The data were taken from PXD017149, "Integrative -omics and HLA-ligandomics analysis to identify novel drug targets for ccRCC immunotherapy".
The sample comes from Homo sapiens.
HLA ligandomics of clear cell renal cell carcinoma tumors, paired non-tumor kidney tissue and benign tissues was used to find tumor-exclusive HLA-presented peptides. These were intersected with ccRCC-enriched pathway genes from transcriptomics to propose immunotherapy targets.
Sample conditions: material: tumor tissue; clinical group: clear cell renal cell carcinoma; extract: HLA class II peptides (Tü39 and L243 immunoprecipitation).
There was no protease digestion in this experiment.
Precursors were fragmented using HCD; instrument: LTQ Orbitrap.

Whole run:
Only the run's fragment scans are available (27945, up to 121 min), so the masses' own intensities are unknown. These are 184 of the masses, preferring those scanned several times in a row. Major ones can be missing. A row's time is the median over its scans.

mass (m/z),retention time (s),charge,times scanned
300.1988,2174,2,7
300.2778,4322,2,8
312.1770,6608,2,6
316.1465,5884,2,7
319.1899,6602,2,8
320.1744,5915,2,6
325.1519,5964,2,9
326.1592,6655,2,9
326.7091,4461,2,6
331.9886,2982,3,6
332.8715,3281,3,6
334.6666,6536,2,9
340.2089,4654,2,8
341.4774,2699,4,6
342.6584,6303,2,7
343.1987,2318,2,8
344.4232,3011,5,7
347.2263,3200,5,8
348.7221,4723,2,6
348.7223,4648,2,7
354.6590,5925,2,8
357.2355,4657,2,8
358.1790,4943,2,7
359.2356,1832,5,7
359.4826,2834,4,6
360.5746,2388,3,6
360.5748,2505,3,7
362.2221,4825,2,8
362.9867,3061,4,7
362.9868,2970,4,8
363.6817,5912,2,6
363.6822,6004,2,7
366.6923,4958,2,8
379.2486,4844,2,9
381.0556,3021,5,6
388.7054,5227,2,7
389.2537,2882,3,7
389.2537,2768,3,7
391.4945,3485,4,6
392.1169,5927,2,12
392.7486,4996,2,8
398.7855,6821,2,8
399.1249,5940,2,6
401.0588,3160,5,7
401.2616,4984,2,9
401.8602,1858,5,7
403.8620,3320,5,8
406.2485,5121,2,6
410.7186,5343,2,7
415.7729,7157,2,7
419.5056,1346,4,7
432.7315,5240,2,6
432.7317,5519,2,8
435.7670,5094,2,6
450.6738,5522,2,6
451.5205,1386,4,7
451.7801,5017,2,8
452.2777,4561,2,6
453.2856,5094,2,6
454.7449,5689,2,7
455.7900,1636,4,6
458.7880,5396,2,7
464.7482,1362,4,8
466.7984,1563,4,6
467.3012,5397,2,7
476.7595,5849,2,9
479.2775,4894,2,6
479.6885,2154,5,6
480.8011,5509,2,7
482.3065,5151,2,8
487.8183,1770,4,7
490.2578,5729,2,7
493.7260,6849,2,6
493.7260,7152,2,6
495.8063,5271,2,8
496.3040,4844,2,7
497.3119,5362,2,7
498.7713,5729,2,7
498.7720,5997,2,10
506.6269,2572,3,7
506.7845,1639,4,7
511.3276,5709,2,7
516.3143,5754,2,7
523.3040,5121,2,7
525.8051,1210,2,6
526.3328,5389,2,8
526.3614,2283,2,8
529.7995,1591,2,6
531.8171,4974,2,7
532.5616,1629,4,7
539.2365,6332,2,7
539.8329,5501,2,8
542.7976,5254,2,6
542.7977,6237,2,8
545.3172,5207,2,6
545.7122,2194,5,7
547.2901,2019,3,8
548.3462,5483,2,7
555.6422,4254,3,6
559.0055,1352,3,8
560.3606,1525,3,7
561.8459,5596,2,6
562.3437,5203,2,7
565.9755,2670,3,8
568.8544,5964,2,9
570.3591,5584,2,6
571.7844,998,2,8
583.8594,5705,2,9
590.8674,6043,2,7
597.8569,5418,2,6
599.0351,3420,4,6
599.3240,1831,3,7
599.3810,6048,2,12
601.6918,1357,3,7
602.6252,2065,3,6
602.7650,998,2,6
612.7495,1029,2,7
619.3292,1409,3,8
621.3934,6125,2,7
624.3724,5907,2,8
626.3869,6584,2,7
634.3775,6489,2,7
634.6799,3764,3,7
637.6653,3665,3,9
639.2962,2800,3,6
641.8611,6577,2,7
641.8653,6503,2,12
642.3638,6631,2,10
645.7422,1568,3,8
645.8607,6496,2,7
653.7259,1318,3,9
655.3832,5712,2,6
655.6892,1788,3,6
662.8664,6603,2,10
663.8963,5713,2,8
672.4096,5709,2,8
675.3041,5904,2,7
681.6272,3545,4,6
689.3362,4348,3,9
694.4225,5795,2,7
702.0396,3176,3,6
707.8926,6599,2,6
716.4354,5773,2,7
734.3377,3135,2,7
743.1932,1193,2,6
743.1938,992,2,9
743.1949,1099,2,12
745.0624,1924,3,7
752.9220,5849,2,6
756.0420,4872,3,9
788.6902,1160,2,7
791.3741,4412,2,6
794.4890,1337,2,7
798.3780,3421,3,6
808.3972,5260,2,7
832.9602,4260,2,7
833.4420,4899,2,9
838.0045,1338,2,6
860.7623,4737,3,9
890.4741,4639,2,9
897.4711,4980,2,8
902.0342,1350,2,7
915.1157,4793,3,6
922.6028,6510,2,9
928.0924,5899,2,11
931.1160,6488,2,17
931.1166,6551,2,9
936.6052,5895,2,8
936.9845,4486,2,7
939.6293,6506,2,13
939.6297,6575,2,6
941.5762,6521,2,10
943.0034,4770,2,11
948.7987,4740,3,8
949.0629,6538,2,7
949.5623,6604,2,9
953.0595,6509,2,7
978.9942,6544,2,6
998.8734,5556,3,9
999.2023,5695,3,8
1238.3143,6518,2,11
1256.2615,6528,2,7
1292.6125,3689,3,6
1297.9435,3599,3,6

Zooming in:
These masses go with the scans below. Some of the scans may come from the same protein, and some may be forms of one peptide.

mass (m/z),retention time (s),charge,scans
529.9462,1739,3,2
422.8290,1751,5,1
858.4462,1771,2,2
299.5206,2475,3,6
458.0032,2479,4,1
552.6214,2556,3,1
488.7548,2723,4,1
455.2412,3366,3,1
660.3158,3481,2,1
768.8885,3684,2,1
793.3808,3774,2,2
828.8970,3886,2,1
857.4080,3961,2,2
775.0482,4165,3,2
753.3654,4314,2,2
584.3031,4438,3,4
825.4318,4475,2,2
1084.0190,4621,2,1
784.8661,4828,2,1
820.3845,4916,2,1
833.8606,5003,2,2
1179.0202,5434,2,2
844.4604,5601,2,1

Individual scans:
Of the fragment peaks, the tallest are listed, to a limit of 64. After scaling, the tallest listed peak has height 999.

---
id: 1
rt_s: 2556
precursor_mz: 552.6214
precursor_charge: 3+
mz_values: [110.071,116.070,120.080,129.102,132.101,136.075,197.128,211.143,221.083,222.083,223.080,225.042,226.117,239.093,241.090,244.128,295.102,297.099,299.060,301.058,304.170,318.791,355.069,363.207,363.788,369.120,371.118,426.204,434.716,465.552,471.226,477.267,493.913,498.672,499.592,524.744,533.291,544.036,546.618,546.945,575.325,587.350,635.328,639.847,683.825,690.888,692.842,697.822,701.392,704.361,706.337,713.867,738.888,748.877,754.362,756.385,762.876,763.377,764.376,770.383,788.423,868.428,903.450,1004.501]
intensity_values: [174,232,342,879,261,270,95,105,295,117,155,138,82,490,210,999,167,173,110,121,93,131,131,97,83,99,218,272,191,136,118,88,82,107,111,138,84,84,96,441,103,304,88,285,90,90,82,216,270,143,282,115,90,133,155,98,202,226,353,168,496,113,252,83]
Interpreted peaks: y1 132.101, y5 587.350, y6 701.392, y7 788.423, y8 903.450, y9 1004.501, y13 2+ 764.376, b7 868.428, b7 2+ 434.716, b12 2+ 706.337, b13 2+ 762.876, b5-NH3 635.328, b7-NH3 2+ 426.204, b12-NH3 2+ 697.822, b13-NH3 2+ 754.362, precursor-H2O 3+ 546.618, precursor-NH3 3+ 546.945, imm(F) 120.080, imm(Y) 136.075, b13 2+ isotope 763.377
Matches:
* KGRFYTDSNGREIL (99%)
From: Lysosomal alpha-mannosidase (MAN2B1, O00754)

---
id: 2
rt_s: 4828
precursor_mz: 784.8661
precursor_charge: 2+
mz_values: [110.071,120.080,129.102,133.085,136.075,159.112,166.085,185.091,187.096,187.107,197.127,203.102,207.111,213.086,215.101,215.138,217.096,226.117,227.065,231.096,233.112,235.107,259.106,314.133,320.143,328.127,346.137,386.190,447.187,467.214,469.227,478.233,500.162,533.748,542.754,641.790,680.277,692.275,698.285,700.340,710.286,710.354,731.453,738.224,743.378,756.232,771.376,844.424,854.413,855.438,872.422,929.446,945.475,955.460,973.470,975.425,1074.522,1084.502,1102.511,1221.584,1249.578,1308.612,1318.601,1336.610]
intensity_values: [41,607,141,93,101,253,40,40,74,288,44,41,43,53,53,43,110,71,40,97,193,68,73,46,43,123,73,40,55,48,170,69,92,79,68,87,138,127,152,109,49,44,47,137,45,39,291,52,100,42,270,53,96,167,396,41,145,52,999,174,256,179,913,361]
Interpreted peaks: y2 233.112, y3 320.143, y4 467.214, b6 700.340, b7 771.376, b7 2+ 386.190, b8 872.422, b9 973.470, b10 1102.511, b11 1249.578, b12 1336.610, y2-H2O 215.101, b8-H2O 854.413, b9-H2O 955.460, b9-H2O 2+ 478.233, b10-H2O 1084.502, b10-H2O 2+ 542.754, b12-H2O 1318.601, a7 743.378, a8 844.424, a9 945.475, a10 1074.522, a11 1221.584, a12 1308.612, SV-CO internal 159.112, TT-H2O internal 185.091, SV internal 187.107, TT internal 203.102, FS-CO internal 207.111, TE-H2O internal 213.086, FS-H2O internal 217.096, TE internal 231.096, FS internal 235.107, imm(F) 120.080
Matches:
* [Gln->pyro-Glu]-QGVFREATTEFSVD (99%)
From: Filamin-A (FLNA, P21333)

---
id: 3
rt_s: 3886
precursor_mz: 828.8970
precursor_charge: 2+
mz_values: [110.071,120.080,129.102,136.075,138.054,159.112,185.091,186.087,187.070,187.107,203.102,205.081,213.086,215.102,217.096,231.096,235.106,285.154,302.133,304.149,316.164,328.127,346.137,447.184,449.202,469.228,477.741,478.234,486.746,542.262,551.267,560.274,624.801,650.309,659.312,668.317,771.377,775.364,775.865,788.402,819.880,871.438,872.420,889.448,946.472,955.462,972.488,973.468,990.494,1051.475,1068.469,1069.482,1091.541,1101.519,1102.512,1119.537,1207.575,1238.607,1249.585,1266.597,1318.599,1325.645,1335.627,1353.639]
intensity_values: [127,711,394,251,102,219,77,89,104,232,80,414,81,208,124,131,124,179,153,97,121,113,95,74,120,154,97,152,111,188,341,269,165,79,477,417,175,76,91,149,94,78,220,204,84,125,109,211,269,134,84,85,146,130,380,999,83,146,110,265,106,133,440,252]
Interpreted peaks: y2 205.081, y3 304.149, b2 186.087, b3 285.154, b7 788.402, b8 889.448, b9 990.494, b10 1119.537, b10 2+ 560.274, b11 1266.597, b12 1353.639, y2-H2O 187.070, b7-NH3 771.377, b8-H2O 871.438, b8-NH3 872.420, b9-H2O 972.488, b9-NH3 973.468, b9-H2O 2+ 486.746, b10-H2O 1101.519, b10-NH3 1102.512, b10-H2O 2+ 551.267, b11-NH3 1249.585, b11-H2O 2+ 624.801, b12-H2O 1335.627, b12-H2O 2+ 668.317, b14-H2O 2+ 775.364, a10 1091.541, a11 1238.607, a12 1325.645, precursor-H2O 2+ 819.880, SV-CO internal 159.112, TT-H2O internal 185.091, SV internal 187.107, TT internal 203.102, TE-H2O internal 213.086, VD internal 215.102, FS-H2O internal 217.096, TE internal 231.096, FS internal 235.106, EAT internal 302.133, FSVD internal 449.202, imm(F) 120.080, b14-H2O 2+ isotope 775.865
Matches:
* QGVFREATTEFSVDA (99%)
From: Filamin-A (FLNA, P21333)

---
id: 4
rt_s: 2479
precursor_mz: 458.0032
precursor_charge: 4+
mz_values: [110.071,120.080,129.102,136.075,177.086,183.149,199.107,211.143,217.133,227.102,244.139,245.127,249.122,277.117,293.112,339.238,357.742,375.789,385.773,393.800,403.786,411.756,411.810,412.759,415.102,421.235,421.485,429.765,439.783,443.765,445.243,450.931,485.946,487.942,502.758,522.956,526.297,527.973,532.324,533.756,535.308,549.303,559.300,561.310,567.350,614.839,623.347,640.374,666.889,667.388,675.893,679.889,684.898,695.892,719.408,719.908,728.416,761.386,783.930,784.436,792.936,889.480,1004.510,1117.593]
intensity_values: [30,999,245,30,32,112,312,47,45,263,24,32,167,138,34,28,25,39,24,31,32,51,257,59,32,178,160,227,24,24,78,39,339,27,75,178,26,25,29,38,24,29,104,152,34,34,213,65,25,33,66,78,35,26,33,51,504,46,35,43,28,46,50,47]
Interpreted peaks: y2 177.086, y5 532.324, y7 761.386, y8 889.480, y8 2+ 445.243, y9 1004.510, y9 2+ 502.758, y10 1117.593, y10 2+ 559.300, y11 2+ 623.347, y12 2+ 679.889, y13 2+ 728.416, y13 3+ 485.946, y14 2+ 792.936, y15 3+ 561.310, y15 4+ 421.235, b2 245.127, y11-NH3 2+ 614.839, y13-H2O 2+ 719.408, y13-NH3 2+ 719.908, y14-H2O 2+ 783.930, b9-NH3 2+ 526.297, a2 217.133, PI-CO internal 183.149, PE-CO internal 199.107, PI internal 211.143, PE internal 227.102, PIK internal 339.238, PIKLD internal 567.350, imm(F) 120.080, y15 4+ isotope 421.485, y14-H2O 2+ isotope 784.436
Matches:
* FPEPIKLDKNDRAKAS (99%)
From: Ras-related protein Rab-7a (RAB7A, P51149)

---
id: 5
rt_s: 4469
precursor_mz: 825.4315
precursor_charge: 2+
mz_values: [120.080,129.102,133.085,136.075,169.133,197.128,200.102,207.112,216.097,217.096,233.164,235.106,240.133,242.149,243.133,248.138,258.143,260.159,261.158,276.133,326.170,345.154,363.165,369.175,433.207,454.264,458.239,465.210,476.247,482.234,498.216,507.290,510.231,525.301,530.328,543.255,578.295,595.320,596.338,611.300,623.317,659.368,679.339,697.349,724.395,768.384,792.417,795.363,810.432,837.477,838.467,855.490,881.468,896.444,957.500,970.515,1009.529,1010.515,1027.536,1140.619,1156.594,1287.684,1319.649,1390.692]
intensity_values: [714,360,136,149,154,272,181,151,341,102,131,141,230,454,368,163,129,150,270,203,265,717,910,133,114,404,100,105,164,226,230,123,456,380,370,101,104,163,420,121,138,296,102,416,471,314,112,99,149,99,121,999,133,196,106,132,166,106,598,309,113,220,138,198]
Interpreted peaks: y2 260.159, y5 530.328, y6 659.368, y8 855.490, y9 970.515, y10 1027.536, y11 1140.619, y12 1287.684, b2 235.106, b3 363.165, b4 510.231, b5 623.317, b7 795.363, b12 1319.649, b13 1390.692, y2-H2O 242.149, y2-NH3 243.133, y8-H2O 837.477, y8-NH3 838.467, y10-H2O 1009.529, y10-NH3 1010.515, b2-H2O 217.096, b3-H2O 345.154, a2 207.112, a4 482.234, a5 595.320, PV-CO internal 169.133, PV internal 197.128, AQ internal 200.102, SQ internal 216.097, FL-CO internal 233.164, EK-H2O internal 240.133, QF-CO internal 248.138, EK internal 258.143, FL internal 261.158, QF internal 276.133, PVE internal 326.170, GDPV internal 369.175, FLGD internal 433.207, PVEK internal 454.264, SQFL internal 476.247, PVEKA internal 525.301, PVEKAA internal 596.338, imm(F) 120.080
Matches:
* FSQFLGDPVEKAAQL (99%)
From: EF-hand calcium-binding domain-containing protein 14 (EFCAB14, O75071)

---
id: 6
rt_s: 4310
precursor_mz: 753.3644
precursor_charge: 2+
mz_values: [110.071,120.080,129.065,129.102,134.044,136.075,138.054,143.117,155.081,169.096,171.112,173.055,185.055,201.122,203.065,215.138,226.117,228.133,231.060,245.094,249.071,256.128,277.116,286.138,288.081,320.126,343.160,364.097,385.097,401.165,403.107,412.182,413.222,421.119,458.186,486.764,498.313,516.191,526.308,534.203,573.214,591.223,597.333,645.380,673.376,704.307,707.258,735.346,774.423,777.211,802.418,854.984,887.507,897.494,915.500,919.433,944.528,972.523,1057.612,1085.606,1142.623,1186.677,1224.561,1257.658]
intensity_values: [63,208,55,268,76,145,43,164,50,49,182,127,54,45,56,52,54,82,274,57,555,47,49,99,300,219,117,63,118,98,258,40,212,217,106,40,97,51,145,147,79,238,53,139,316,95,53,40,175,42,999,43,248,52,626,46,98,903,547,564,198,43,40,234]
Interpreted peaks: y1 134.044, y2 249.071, y3 364.097, y4 421.119, y5 534.203, y6 591.223, y7 704.307, b2 129.065, b4 413.222, b5 526.308, b6 673.376, b7 802.418, b8 915.500, b9 972.523, b9 2+ 486.764, b10 1085.606, b11 1142.623, b12 1257.658, y2-H2O 231.060, y4-H2O 403.107, y5-H2O 516.191, y6-H2O 573.214, b8-H2O 897.494, a5 498.313, a6 645.380, a7 774.423, a8 887.507, a9 944.528, a10 1057.612, LG-CO internal 143.117, LG internal 171.112, GD internal 173.055, GLG internal 228.133, FE internal 277.116, LGD internal 286.138, GDD internal 288.081, GLGD internal 343.160, LGDD internal 401.165, imm(F) 120.080
Matches:
* GAQRIFELGLGDDD (99%)
From: NADPH--cytochrome P450 reductase (POR, P16435)

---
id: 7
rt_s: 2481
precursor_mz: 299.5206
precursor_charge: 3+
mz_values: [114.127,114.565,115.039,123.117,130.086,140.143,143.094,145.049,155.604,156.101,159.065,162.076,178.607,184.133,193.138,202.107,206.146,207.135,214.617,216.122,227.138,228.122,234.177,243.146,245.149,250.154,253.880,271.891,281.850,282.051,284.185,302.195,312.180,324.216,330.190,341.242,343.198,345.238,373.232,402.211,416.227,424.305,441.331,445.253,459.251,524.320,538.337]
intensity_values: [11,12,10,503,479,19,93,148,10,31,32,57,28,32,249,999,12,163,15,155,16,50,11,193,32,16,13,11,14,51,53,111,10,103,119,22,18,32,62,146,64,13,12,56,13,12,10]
Interpreted peaks: -
Matches: unidentified

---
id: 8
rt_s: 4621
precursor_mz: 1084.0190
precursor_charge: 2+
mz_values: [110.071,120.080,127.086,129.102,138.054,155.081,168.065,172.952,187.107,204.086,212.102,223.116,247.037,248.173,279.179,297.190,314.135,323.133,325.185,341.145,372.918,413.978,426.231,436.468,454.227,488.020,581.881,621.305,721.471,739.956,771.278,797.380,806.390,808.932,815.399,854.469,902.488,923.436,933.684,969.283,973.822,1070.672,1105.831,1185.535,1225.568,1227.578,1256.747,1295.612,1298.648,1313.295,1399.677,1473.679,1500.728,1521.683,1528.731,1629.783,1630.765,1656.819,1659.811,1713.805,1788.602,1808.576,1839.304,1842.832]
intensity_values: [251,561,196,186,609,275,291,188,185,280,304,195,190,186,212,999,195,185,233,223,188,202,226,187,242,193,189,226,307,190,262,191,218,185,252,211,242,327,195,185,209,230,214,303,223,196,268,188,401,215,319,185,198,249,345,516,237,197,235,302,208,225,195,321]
Compared with scan 3, the neutral mass is about 510.24 Da heavier. Moved by the same mass, divided by the ion's charge: scan 3's b7 to 1298.648 (b13 here), b8 to 1399.677 (b14 here), b9 to 1500.728 (b15 here), b10 to 1629.783 (b16 here), b10 2+ to 815.399 (b16 2+ here).
Interpreted peaks: y11 1225.568, y14 1528.731, y16 1713.805, y17 1842.832, b2 155.081, b3 212.102, b4 325.185, b5 454.227, b13 1298.648, b14 1399.677, b15 1500.728, b16 1629.783, b16 2+ 815.399, b7-H2O 621.305, b16-H2O 2+ 806.390, b18-H2O 2+ 923.436, a2 127.086, a4 297.190, a5 426.231, imm(F) 120.080
Matches:
* GPGIEGQGVFREATTEFSVDA (99%)
From: Filamin-A (FLNA, P21333)

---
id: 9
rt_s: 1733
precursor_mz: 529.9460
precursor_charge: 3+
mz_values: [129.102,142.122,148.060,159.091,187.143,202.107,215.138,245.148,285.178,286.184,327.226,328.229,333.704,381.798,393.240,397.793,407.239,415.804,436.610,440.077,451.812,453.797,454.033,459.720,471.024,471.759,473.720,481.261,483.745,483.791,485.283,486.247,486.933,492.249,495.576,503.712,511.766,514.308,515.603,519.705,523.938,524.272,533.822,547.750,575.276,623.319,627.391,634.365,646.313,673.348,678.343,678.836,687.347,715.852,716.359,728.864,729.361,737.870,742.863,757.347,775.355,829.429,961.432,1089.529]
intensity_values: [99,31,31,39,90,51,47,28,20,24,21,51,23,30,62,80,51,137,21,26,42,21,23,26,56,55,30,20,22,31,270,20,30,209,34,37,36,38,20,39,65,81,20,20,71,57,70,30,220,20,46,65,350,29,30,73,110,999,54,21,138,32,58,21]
Interpreted peaks: y1 148.060, y5 575.276, y6 646.313, y7 775.355, y8 961.432, y9 1089.529, y10 2+ 623.319, y11 2+ 687.347, y12 2+ 737.870, y12 3+ 492.249, b2 215.138, b5 627.391, b6 2+ 407.239, b7 2+ 471.759, y7-H2O 757.347, y11-H2O 2+ 678.343, y11-NH3 2+ 678.836, y12-H2O 2+ 728.864, y12-NH3 2+ 729.361, a2 187.143, precursor-H2O 3+ 523.938, precursor-NH3 3+ 524.272, TQRK internal 514.308, imm(W) 159.091
Matches:
* ITQRKWEAAREAE (99%)
From: HLA class I histocompatibility antigen, B alpha chain (HLA-B, P01889)

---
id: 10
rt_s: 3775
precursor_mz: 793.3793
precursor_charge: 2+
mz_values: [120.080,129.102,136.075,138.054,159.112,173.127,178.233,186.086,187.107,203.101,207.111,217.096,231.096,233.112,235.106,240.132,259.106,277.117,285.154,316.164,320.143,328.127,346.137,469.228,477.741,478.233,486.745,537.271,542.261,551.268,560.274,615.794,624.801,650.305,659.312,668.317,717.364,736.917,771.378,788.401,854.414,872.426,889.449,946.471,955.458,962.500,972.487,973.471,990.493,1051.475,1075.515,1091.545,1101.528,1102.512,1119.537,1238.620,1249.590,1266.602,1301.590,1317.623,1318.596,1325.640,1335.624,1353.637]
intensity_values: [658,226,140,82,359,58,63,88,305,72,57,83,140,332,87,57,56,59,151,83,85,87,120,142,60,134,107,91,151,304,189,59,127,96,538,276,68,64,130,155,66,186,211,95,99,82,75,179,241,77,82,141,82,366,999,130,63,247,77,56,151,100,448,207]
Relative to scan 2, the neutral mass is about 17.03 Da heavier. The peaks in common include scan 2's y2 and y3. Shifted by that mass: scan 2's b6 to 717.364, b7 to 788.401, b8 to 889.449, b9 to 990.493, b10 to 1119.537.
Interpreted peaks: y2 233.112, y3 320.143, y11 1301.590, b2 186.086, b3 285.154, b6 717.364, b7 788.401, b8 889.449, b9 990.493, b10 1119.537, b10 2+ 560.274, b11 1266.602, b12 1353.637, b7-NH3 771.378, b8-NH3 872.426, b9-H2O 972.487, b9-NH3 973.471, b9-H2O 2+ 486.745, b10-H2O 1101.528, b10-NH3 1102.512, b10-H2O 2+ 551.268, b11-H2O 2+ 624.801, b12-H2O 1335.624, b12-H2O 2+ 668.317, a9 962.500, a10 1091.545, a12 1325.640, SV-CO internal 159.112, SV internal 187.107, TT internal 203.101, FS-CO internal 207.111, FS-H2O internal 217.096, TE internal 231.096, FS internal 235.106, EF-H2O internal 259.106, EF internal 277.117, imm(F) 120.080
Matches:
* QGVFREATTEFSVD (99%)
From: Filamin-A (FLNA, P21333)

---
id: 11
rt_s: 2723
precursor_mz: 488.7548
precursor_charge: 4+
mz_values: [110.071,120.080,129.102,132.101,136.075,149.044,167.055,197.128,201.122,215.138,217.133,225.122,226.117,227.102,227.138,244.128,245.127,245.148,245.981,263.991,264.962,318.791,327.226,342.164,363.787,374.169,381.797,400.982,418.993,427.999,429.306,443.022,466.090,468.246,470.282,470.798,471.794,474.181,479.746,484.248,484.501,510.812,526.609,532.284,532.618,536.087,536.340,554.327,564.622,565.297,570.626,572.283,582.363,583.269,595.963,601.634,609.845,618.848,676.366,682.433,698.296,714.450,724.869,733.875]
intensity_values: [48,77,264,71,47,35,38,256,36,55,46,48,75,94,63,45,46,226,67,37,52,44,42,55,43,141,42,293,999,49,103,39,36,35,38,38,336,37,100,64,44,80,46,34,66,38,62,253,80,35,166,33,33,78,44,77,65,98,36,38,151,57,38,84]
Interpreted peaks: y1 132.101, y8 2+ 510.812, y9 2+ 554.327, y10 2+ 618.848, y11 2+ 676.366, y12 2+ 733.875, y13 3+ 532.284, y14 3+ 570.626, y10-H2O 2+ 609.845, y12-H2O 2+ 724.869, b2-H2O 225.122, b4-H2O 468.246, b5-H2O 583.269, b6-H2O 698.296, a2 215.138, precursor-H2O 4+ 484.248, precursor-NH3 4+ 484.501, DKDD internal 474.181, imm(Y) 136.075
Matches:
* ELDKDDESLRKYKEAL (99%)
From: Rho GDP-dissociation inhibitor 1 (ARHGDIA, P52565)

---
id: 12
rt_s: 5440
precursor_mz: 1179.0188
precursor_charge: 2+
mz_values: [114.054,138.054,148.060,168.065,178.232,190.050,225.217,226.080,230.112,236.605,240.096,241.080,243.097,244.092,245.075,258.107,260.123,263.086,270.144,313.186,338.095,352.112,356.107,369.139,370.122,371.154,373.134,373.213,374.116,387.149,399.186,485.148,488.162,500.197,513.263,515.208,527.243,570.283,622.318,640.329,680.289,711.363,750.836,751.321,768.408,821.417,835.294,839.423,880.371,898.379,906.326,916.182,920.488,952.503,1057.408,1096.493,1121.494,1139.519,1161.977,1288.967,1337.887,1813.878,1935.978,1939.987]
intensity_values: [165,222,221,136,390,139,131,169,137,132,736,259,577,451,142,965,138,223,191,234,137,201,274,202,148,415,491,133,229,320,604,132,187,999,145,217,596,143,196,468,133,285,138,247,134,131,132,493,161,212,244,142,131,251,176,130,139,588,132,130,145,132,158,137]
Interpreted peaks: y1 148.060, y2 263.086, y7 835.294, y8 906.326, b1 114.054, b2 243.097, b3 371.154, b4 500.197, b8 898.379, b10 1139.519, y2-H2O 245.075, y3-H2O 374.116, b6-H2O 680.289, b7-H2O 751.321, b8-H2O 880.371, PTA internal 270.144, QLA internal 313.186, EQE-H2O internal 369.139, ENE internal 373.134, EQE internal 387.149, EPTA internal 399.186, NEED internal 488.162, PTAEQ internal 527.243, PTAEQL internal 640.329
Matches:
* [Acetyl]-AEQEPTAEQLAQIAAENEEDE (99%)
From: Rho GDP-dissociation inhibitor 1 (ARHGDIA, P52565)

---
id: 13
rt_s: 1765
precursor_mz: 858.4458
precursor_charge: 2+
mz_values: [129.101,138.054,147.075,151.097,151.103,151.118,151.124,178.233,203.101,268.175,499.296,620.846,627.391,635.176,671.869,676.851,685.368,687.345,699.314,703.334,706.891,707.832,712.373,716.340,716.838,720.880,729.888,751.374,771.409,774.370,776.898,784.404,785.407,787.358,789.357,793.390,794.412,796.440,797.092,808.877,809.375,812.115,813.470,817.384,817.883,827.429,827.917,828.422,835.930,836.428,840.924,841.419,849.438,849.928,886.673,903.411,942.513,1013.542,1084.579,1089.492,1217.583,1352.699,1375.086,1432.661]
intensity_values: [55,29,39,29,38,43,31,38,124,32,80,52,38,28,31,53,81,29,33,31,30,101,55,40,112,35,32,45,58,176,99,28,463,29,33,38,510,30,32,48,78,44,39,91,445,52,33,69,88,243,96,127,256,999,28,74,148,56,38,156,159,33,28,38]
Against scan 9, the neutral mass is about 128.06 Da heavier. Shared peaks include that scan's b5. Moved by the same mass: that scan's y5 to 703.334 (y6 here), y6 to 774.370 (y7 here), y7 to 903.411 (y8 here), y8 to 1089.492 (y9 here), y9 to 1217.583 (y10 here).
Interpreted peaks: y1 147.075, y6 703.334, y7 774.370, y8 903.411, y9 1089.492, y10 1217.583, y11 2+ 687.345, y12 2+ 751.374, b4 499.296, b5 627.391, b6 813.470, b7 942.513, b8 1013.542, b9 1084.579, b10 2+ 620.846, b11 2+ 685.368, b12 2+ 720.880, b13 2+ 785.407, y13-NH3 2+ 793.390, b6-NH3 796.440, b11-NH3 1352.699, b11-NH3 2+ 676.851, b12-NH3 2+ 712.373, b13-NH3 2+ 776.898, precursor-H2O 2+ 849.438, precursor-NH3 2+ 849.928
Matches:
* ITQRKWEAAREAEQ (99%)
From: HLA class I histocompatibility antigen, B alpha chain (HLA-B, P01889)

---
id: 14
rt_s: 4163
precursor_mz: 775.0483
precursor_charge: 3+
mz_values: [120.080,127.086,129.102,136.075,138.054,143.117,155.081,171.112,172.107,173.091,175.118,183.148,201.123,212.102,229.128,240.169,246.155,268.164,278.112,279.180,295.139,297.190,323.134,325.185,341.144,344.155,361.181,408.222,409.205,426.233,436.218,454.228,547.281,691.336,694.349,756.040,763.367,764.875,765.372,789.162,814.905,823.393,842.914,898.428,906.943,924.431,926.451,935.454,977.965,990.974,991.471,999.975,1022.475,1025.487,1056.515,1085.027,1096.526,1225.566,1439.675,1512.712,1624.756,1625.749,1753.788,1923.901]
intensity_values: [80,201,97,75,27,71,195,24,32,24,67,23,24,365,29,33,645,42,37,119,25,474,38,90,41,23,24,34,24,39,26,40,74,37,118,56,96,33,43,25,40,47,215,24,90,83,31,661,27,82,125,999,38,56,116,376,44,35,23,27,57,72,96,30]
Relative to scan 8, this peptide measures about 156.10 Da heavier. Recurring here: that scan's b2, b3, b4 and b5.
Interpreted peaks: y1 175.118, y2 246.155, y3 361.181, y5 547.281, y6 694.349, y7 823.393, y8 924.431, y9 1025.487, y10 1096.526, y11 1225.566, y12 2+ 691.336, y13 2+ 764.875, y15 2+ 842.914, y16 2+ 906.943, y17 2+ 935.454, y18 2+ 999.975, y19 2+ 1056.515, y20 2+ 1085.027, y21 3+ 756.040, b2 155.081, b3 212.102, b4 325.185, b5 454.228, y2-NH3 229.128, y3-NH3 344.155, y16-NH3 2+ 898.428, y17-H2O 2+ 926.451, y18-H2O 2+ 990.974, b5-H2O 436.218, a2 127.086, a4 297.190, a5 426.233, GI-CO internal 143.117, GI internal 171.112, AT internal 173.091, PGI internal 268.164, imm(F) 120.080, y13 2+ isotope 765.372, y18-H2O 2+ isotope 991.471
Matches:
* GPGIEGQGVFREATTEFSVDAR (99%)
From: Filamin-A (FLNA, P21333)

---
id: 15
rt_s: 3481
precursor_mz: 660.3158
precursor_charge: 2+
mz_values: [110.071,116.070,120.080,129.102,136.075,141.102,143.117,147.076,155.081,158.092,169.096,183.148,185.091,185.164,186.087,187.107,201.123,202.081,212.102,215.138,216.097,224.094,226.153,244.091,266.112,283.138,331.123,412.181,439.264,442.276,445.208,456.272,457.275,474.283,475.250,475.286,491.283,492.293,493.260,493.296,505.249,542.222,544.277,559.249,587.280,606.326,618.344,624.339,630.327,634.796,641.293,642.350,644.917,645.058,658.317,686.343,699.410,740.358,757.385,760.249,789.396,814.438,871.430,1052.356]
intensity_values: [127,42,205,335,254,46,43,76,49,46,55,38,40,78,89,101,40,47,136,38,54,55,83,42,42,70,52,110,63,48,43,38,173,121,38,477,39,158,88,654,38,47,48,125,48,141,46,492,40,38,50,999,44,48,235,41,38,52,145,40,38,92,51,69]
Interpreted peaks: y2 147.076, b2 212.102, b3 283.138, b4 412.181, b5 559.249, b6 658.317, b7 757.385, b8 871.430, y3-NH3 244.091, y4-NH3 331.123, b3-NH3 266.112, b5-NH3 542.222, b6-NH3 641.293, b7-NH3 740.358, imm(F) 120.080
Matches:
* NPAEFVVNTSNAG (99%)
From: Filamin-A (FLNA, P21333)

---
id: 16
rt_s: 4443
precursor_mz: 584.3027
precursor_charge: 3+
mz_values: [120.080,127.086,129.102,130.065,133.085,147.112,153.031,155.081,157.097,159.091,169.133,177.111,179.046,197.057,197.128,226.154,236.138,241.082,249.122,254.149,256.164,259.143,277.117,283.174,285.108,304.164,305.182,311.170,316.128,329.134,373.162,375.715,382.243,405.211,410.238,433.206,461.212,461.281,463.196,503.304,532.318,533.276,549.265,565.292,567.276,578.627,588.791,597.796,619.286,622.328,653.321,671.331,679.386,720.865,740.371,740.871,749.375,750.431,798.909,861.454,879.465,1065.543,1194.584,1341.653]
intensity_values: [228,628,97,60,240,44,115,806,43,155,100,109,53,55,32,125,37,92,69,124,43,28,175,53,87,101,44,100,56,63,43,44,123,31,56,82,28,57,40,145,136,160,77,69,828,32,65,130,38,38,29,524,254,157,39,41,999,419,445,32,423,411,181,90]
Interpreted peaks: y1 147.112, y3 305.182, y4 461.281, y5 532.318, y6 679.386, y7 2+ 375.715, y8 879.465, y9 1065.543, y9 2+ 533.276, y10 1194.584, y10 2+ 597.796, y11 1341.653, y11 2+ 671.331, y12 2+ 720.865, y13 2+ 749.375, y14 2+ 798.909, y15 3+ 565.292, b2 155.081, b3 254.149, b4 311.170, b5 410.238, y1-H2O 129.102, y8-H2O 861.454, y10-H2O 2+ 588.791, y13-H2O 2+ 740.371, b3-H2O 236.138, a2 127.086, a3 226.154, a4 283.174, a5 382.243, precursor-NH3 3+ 578.627, VG internal 157.097, PV-CO internal 169.133, PV internal 197.128, FE-CO internal 249.122, VGV internal 256.164, FE internal 277.117, GVF internal 304.164, EW internal 316.128, GVFE internal 433.206, FEW internal 463.196, imm(F) 120.080, imm(W) 159.091, y13-H2O 2+ isotope 740.871
Matches:
* GPVGVFEWEAFARGTK (99%)
From: Phosphoglycerate kinase 1 (PGK1, P00558)

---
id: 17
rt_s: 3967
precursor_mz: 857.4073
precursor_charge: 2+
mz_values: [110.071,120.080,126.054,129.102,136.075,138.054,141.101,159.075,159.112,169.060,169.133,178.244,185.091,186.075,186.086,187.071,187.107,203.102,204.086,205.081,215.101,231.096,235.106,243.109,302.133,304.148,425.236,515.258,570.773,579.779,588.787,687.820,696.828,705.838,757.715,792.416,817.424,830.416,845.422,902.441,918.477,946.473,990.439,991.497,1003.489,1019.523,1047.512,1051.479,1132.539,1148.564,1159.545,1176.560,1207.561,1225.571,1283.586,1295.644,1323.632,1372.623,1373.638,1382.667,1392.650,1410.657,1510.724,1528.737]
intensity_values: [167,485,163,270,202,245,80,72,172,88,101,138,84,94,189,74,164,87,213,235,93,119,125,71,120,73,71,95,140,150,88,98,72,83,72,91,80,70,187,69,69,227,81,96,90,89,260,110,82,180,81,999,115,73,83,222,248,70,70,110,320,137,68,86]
Compared with scan 3, this peptide measures about 57.02 Da heavier. The peaks in common include scan 3's y2 and y3. Moved by the same mass: that scan's b2 to 243.109 (b3 here), b7 to 845.422 (b8 here), b8 to 946.473 (b9 here), b9 to 1047.512 (b10 here), b10 to 1176.560 (b11 here).
Interpreted peaks: y2 205.081, y3 304.148, y11 1225.571, y12 1372.623, y14 1528.737, b2 186.086, b3 243.109, b8 845.422, b9 946.473, b10 1047.512, b11 1176.560, b11 2+ 588.787, b12 1323.632, b13 1410.657, b13 2+ 705.838, y2-H2O 187.071, y11-H2O 1207.561, y14-H2O 1510.724, b2-NH3 169.060, b10-H2O 2+ 515.258, b11-NH3 1159.545, b11-H2O 2+ 579.779, b13-H2O 1392.650, b13-H2O 2+ 696.828, a8 817.424, a9 918.477, a10 1019.523, a11 1148.564, a13 1382.667, SV-CO internal 159.112, TT-H2O internal 185.091, SV internal 187.107, TT internal 203.102, VD internal 215.101, TE internal 231.096, FS internal 235.106, EAT internal 302.133, imm(F) 120.080, y12 isotope 1373.638
Matches:
* GQGVFREATTEFSVDA (99%)
From: Filamin-A (FLNA, P21333)

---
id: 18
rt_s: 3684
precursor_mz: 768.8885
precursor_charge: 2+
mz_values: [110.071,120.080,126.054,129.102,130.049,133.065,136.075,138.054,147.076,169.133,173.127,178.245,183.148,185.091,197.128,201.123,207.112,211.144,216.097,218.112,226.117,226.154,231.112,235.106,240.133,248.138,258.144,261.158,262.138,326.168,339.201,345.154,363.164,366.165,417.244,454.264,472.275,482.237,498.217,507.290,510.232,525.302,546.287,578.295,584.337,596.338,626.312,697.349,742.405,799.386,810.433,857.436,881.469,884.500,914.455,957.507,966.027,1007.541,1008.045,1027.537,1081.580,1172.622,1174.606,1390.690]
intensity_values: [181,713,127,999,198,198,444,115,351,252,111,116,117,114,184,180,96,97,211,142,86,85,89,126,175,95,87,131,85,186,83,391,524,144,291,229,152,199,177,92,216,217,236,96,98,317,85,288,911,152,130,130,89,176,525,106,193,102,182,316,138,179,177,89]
Relative to scan 5, the neutral mass is about 113.09 Da lighter. Shared peaks include scan 5's b2, b3, b4 and b13. Moved by the same mass: that scan's y2 to 147.076 (y1 here), y5 to 417.244 (y4 here), y6 to 546.287 (y5 here), y8 to 742.405 (y7 here), y9 to 857.436 (y8 here).
Interpreted peaks: y1 147.076, y2 218.112, y4 417.244, y5 546.287, y7 742.405, y8 857.436, y9 914.455, y10 1027.537, y11 1174.606, b2 235.106, b3 363.164, b4 510.232, b13 1390.690, y1-NH3 130.049, b3-H2O 345.154, a2 207.112, a4 482.237, PV-CO internal 169.133, PV internal 197.128, SQ internal 216.097, EK-H2O internal 240.133, EK internal 258.144, FL internal 261.158, PVE internal 326.168, PVEK internal 454.264, PVEKA internal 525.302, PVEKAA internal 596.338, imm(F) 120.080
Matches:
* FSQFLGDPVEKAAQ (99%)
From: EF-hand calcium-binding domain-containing protein 14 (EFCAB14, O75071)

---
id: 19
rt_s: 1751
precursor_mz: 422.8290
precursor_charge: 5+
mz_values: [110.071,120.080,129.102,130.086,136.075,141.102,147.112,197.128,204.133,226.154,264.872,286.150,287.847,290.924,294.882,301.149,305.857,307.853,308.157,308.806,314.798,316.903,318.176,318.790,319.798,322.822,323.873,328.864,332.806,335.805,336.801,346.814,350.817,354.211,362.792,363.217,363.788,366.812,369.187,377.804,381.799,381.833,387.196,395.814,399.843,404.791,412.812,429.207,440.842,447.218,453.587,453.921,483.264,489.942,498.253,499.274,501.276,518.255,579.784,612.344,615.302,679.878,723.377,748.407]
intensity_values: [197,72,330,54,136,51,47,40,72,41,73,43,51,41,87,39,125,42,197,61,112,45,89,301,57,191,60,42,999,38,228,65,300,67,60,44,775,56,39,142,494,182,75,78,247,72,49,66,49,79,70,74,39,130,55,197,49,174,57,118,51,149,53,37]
Interpreted peaks: -
Matches: unassigned

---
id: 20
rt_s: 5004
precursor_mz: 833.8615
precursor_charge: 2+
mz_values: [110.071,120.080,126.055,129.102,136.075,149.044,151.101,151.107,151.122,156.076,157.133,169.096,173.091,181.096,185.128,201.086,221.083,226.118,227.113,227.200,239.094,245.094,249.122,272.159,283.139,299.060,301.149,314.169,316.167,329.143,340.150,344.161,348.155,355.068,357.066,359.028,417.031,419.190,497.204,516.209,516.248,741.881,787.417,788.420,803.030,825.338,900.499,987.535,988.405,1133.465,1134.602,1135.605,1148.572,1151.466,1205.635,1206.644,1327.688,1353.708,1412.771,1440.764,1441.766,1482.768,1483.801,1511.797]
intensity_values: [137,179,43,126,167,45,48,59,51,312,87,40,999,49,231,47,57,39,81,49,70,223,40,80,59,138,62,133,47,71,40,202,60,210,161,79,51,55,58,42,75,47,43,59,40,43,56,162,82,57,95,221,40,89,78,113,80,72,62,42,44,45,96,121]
Interpreted peaks: y2 173.091, y3 272.159, y4 419.190, y5 516.248, b4 329.143, b8 825.338, b9 988.405, b10 1151.466, b10-H2O 1133.465, a4 301.149, PM[Oxidation]V internal 344.161, YGFE internal 497.204, imm(F) 120.080, imm(Y) 136.075
Matches:
* GDGVYGFEYYPM[Oxidation]VPG (99%)
From: Filamin-A (FLNA, P21333)
Further peaks fit a co-eluting peptide: LAEFAFSLYRQLAH, 2+, precursor 833.44. Ions: y1 156.076, b2 185.128, y2 227.113, b3 314.169, y6 787.417, y7 900.499, y8 987.535, y9 1134.602, y10 1205.635

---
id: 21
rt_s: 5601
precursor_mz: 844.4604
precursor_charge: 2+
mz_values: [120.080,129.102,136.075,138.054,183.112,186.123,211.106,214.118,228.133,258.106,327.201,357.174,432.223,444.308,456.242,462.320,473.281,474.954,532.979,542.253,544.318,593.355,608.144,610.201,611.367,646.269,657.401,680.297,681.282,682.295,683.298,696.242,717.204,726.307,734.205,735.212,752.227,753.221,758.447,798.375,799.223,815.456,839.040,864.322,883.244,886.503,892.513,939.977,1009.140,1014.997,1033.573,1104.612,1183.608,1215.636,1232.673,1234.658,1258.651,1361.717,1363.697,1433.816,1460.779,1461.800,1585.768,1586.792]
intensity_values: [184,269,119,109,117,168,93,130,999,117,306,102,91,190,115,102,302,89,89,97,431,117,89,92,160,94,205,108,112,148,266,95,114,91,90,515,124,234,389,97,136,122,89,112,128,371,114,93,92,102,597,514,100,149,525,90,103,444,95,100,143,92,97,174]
Interpreted peaks: y4 473.281, y5 544.318, y6 657.401, y7 758.447, y8 886.503, y9 1033.573, y10 1104.612, y11 1232.673, y12 1361.717, y13 1460.779, b2 228.133, b3 327.201, b4 456.242, b11 1215.636, b2-NH3 211.106, NV-CO internal 186.123, NV internal 214.118, EQ internal 258.106, VEQ internal 357.174, imm(F) 120.080
Matches:
* INVEQAFQTIARNAL (99%)
From: Ras-related protein Rab-7a (RAB7A, P51149)

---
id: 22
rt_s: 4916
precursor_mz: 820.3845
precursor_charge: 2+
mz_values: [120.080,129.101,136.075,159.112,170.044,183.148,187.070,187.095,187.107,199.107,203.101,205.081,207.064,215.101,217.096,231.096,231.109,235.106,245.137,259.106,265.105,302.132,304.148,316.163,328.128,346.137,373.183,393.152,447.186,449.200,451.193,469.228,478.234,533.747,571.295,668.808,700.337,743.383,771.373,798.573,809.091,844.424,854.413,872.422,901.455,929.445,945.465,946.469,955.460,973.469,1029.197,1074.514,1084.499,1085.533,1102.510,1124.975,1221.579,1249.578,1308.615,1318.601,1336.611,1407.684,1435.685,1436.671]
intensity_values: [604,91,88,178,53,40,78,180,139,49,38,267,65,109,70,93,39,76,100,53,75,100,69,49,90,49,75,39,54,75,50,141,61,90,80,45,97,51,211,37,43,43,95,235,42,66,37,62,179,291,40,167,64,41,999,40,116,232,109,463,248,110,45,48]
Relative to scan 3, the neutral mass is about 17.03 Da lighter. The peaks in common include scan 3's y2 and y3. Shifted by that mass: that scan's b7 to 771.373, b8 to 872.422, b9 to 973.469, b10 to 1102.510, b11 to 1249.578.
Interpreted peaks: y2 205.081, y3 304.148, b5 571.295, b6 700.337, b7 771.373, b8 872.422, b9 973.469, b10 1102.510, b11 1249.578, b12 1336.611, b12 2+ 668.808, b13 1435.685, y2-H2O 187.070, b8-H2O 854.413, b9-H2O 955.460, b9-H2O 2+ 478.234, b10-H2O 1084.499, b12-H2O 1318.601, a7 743.383, a8 844.424, a10 1074.514, a11 1221.579, a12 1308.615, a13 1407.684, SV-CO internal 159.112, SV internal 187.107, TT internal 203.101, VD internal 215.101, FS-H2O internal 217.096, TE internal 231.096, FS internal 235.106, EAT internal 302.132, FSVD internal 449.200, imm(F) 120.080
Matches:
* [Gln->pyro-Glu]-QGVFREATTEFSVDA (99%)
From: Filamin-A (FLNA, P21333)

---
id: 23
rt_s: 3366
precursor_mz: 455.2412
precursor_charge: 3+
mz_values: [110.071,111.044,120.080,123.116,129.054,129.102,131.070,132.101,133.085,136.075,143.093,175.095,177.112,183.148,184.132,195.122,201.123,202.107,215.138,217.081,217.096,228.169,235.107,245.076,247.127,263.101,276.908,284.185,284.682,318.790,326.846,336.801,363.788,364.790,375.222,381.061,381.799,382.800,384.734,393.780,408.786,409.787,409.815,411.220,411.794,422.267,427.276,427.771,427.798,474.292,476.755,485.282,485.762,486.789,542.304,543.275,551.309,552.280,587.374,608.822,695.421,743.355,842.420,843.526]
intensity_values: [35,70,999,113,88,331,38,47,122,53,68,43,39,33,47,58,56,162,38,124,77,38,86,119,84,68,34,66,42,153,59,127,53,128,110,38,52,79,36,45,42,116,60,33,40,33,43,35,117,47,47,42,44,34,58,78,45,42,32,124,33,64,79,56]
Interpreted peaks: y1 132.101, y2 247.127, y3 375.222, y4 474.292, y5 587.374, y8 843.526, y8 2+ 422.267, y9 2+ 486.789, y10 2+ 551.309, y11 2+ 608.822, b2 263.101, y10-H2O 2+ 542.304, a2 235.107, imm(F) 120.080
Matches:
* FDEEGAKIVKDL (98%)
From: Phosphoglycerate kinase 1 (PGK1, P00558) (or a close relative)

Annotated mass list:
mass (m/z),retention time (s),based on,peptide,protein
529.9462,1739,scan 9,ITQRKWEAAREAE,HLA-B
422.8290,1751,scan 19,not assigned,-
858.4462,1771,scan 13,ITQRKWEAAREAEQ,HLA-B
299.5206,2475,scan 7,not assigned,-
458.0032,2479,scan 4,FPEPIKLDKNDRAKAS,RAB7A
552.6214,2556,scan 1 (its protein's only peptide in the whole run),KGRFYTDSNGREIL,MAN2B1 (rests on one peptide)
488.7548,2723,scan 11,ELDKDDESLRKYKEAL,ARHGDIA
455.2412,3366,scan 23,FDEEGAKIVKDL,PGK1 (or a close relative)
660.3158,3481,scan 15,NPAEFVVNTSNAG,FLNA
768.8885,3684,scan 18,FSQFLGDPVEKAAQ,EFCAB14
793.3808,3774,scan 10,QGVFREATTEFSVD,FLNA
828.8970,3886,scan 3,QGVFREATTEFSVDA,FLNA
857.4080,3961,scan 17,GQGVFREATTEFSVDA,FLNA
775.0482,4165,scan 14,GPGIEGQGVFREATTEFSVDAR,FLNA
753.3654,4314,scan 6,GAQRIFELGLGDDD,POR
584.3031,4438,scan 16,GPVGVFEWEAFARGTK,PGK1
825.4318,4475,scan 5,FSQFLGDPVEKAAQL,EFCAB14
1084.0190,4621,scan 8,GPGIEGQGVFREATTEFSVDA,FLNA
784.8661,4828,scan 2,[Gln->pyro-Glu]-QGVFREATTEFSVD,FLNA
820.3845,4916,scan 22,[Gln->pyro-Glu]-QGVFREATTEFSVDA,FLNA
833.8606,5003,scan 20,GDGVYGFEYYPM[Oxidation]VPG,FLNA
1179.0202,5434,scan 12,[Acetyl]-AEQEPTAEQLAQIAAENEEDE,ARHGDIA
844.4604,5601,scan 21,INVEQAFQTIARNAL,RAB7A

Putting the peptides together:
- Scans 2, 3, 8, 10, 14, 15, 17, 20 and 22: 7 peptides of Filamin-A (FLNA, P21333). These scans cover residues 534-548, 1262-1283 and 2446-2458 of its 2647 residues.
- Scans 4 and 21: 2 peptides of Ras-related protein Rab-7a (RAB7A, P51149). These scans cover residues 160-174 and 186-201 of its 207 residues.
- Scans 5 and 18: 2 peptides of EF-hand calcium-binding domain-containing protein 14 (EFCAB14, O75071). These scans cover residues 411-425 of its 495 residues.
- Scans 9 and 13: 2 peptides of HLA class I histocompatibility antigen, B alpha chain (HLA-B, P01889). These scans cover residues 166-179 of its 362 residues.
- Scans 11 and 12: 2 peptides of Rho GDP-dissociation inhibitor 1 (ARHGDIA, P52565). These scans cover residues 2-22 and 40-55 of its 204 residues.
- Scans 16 and 23: 2 peptides of Phosphoglycerate kinase 1 (PGK1, P00558). These scans cover residues 258-269 and 338-353 of its 417 residues. 1 of the peptides could also come from a close relative.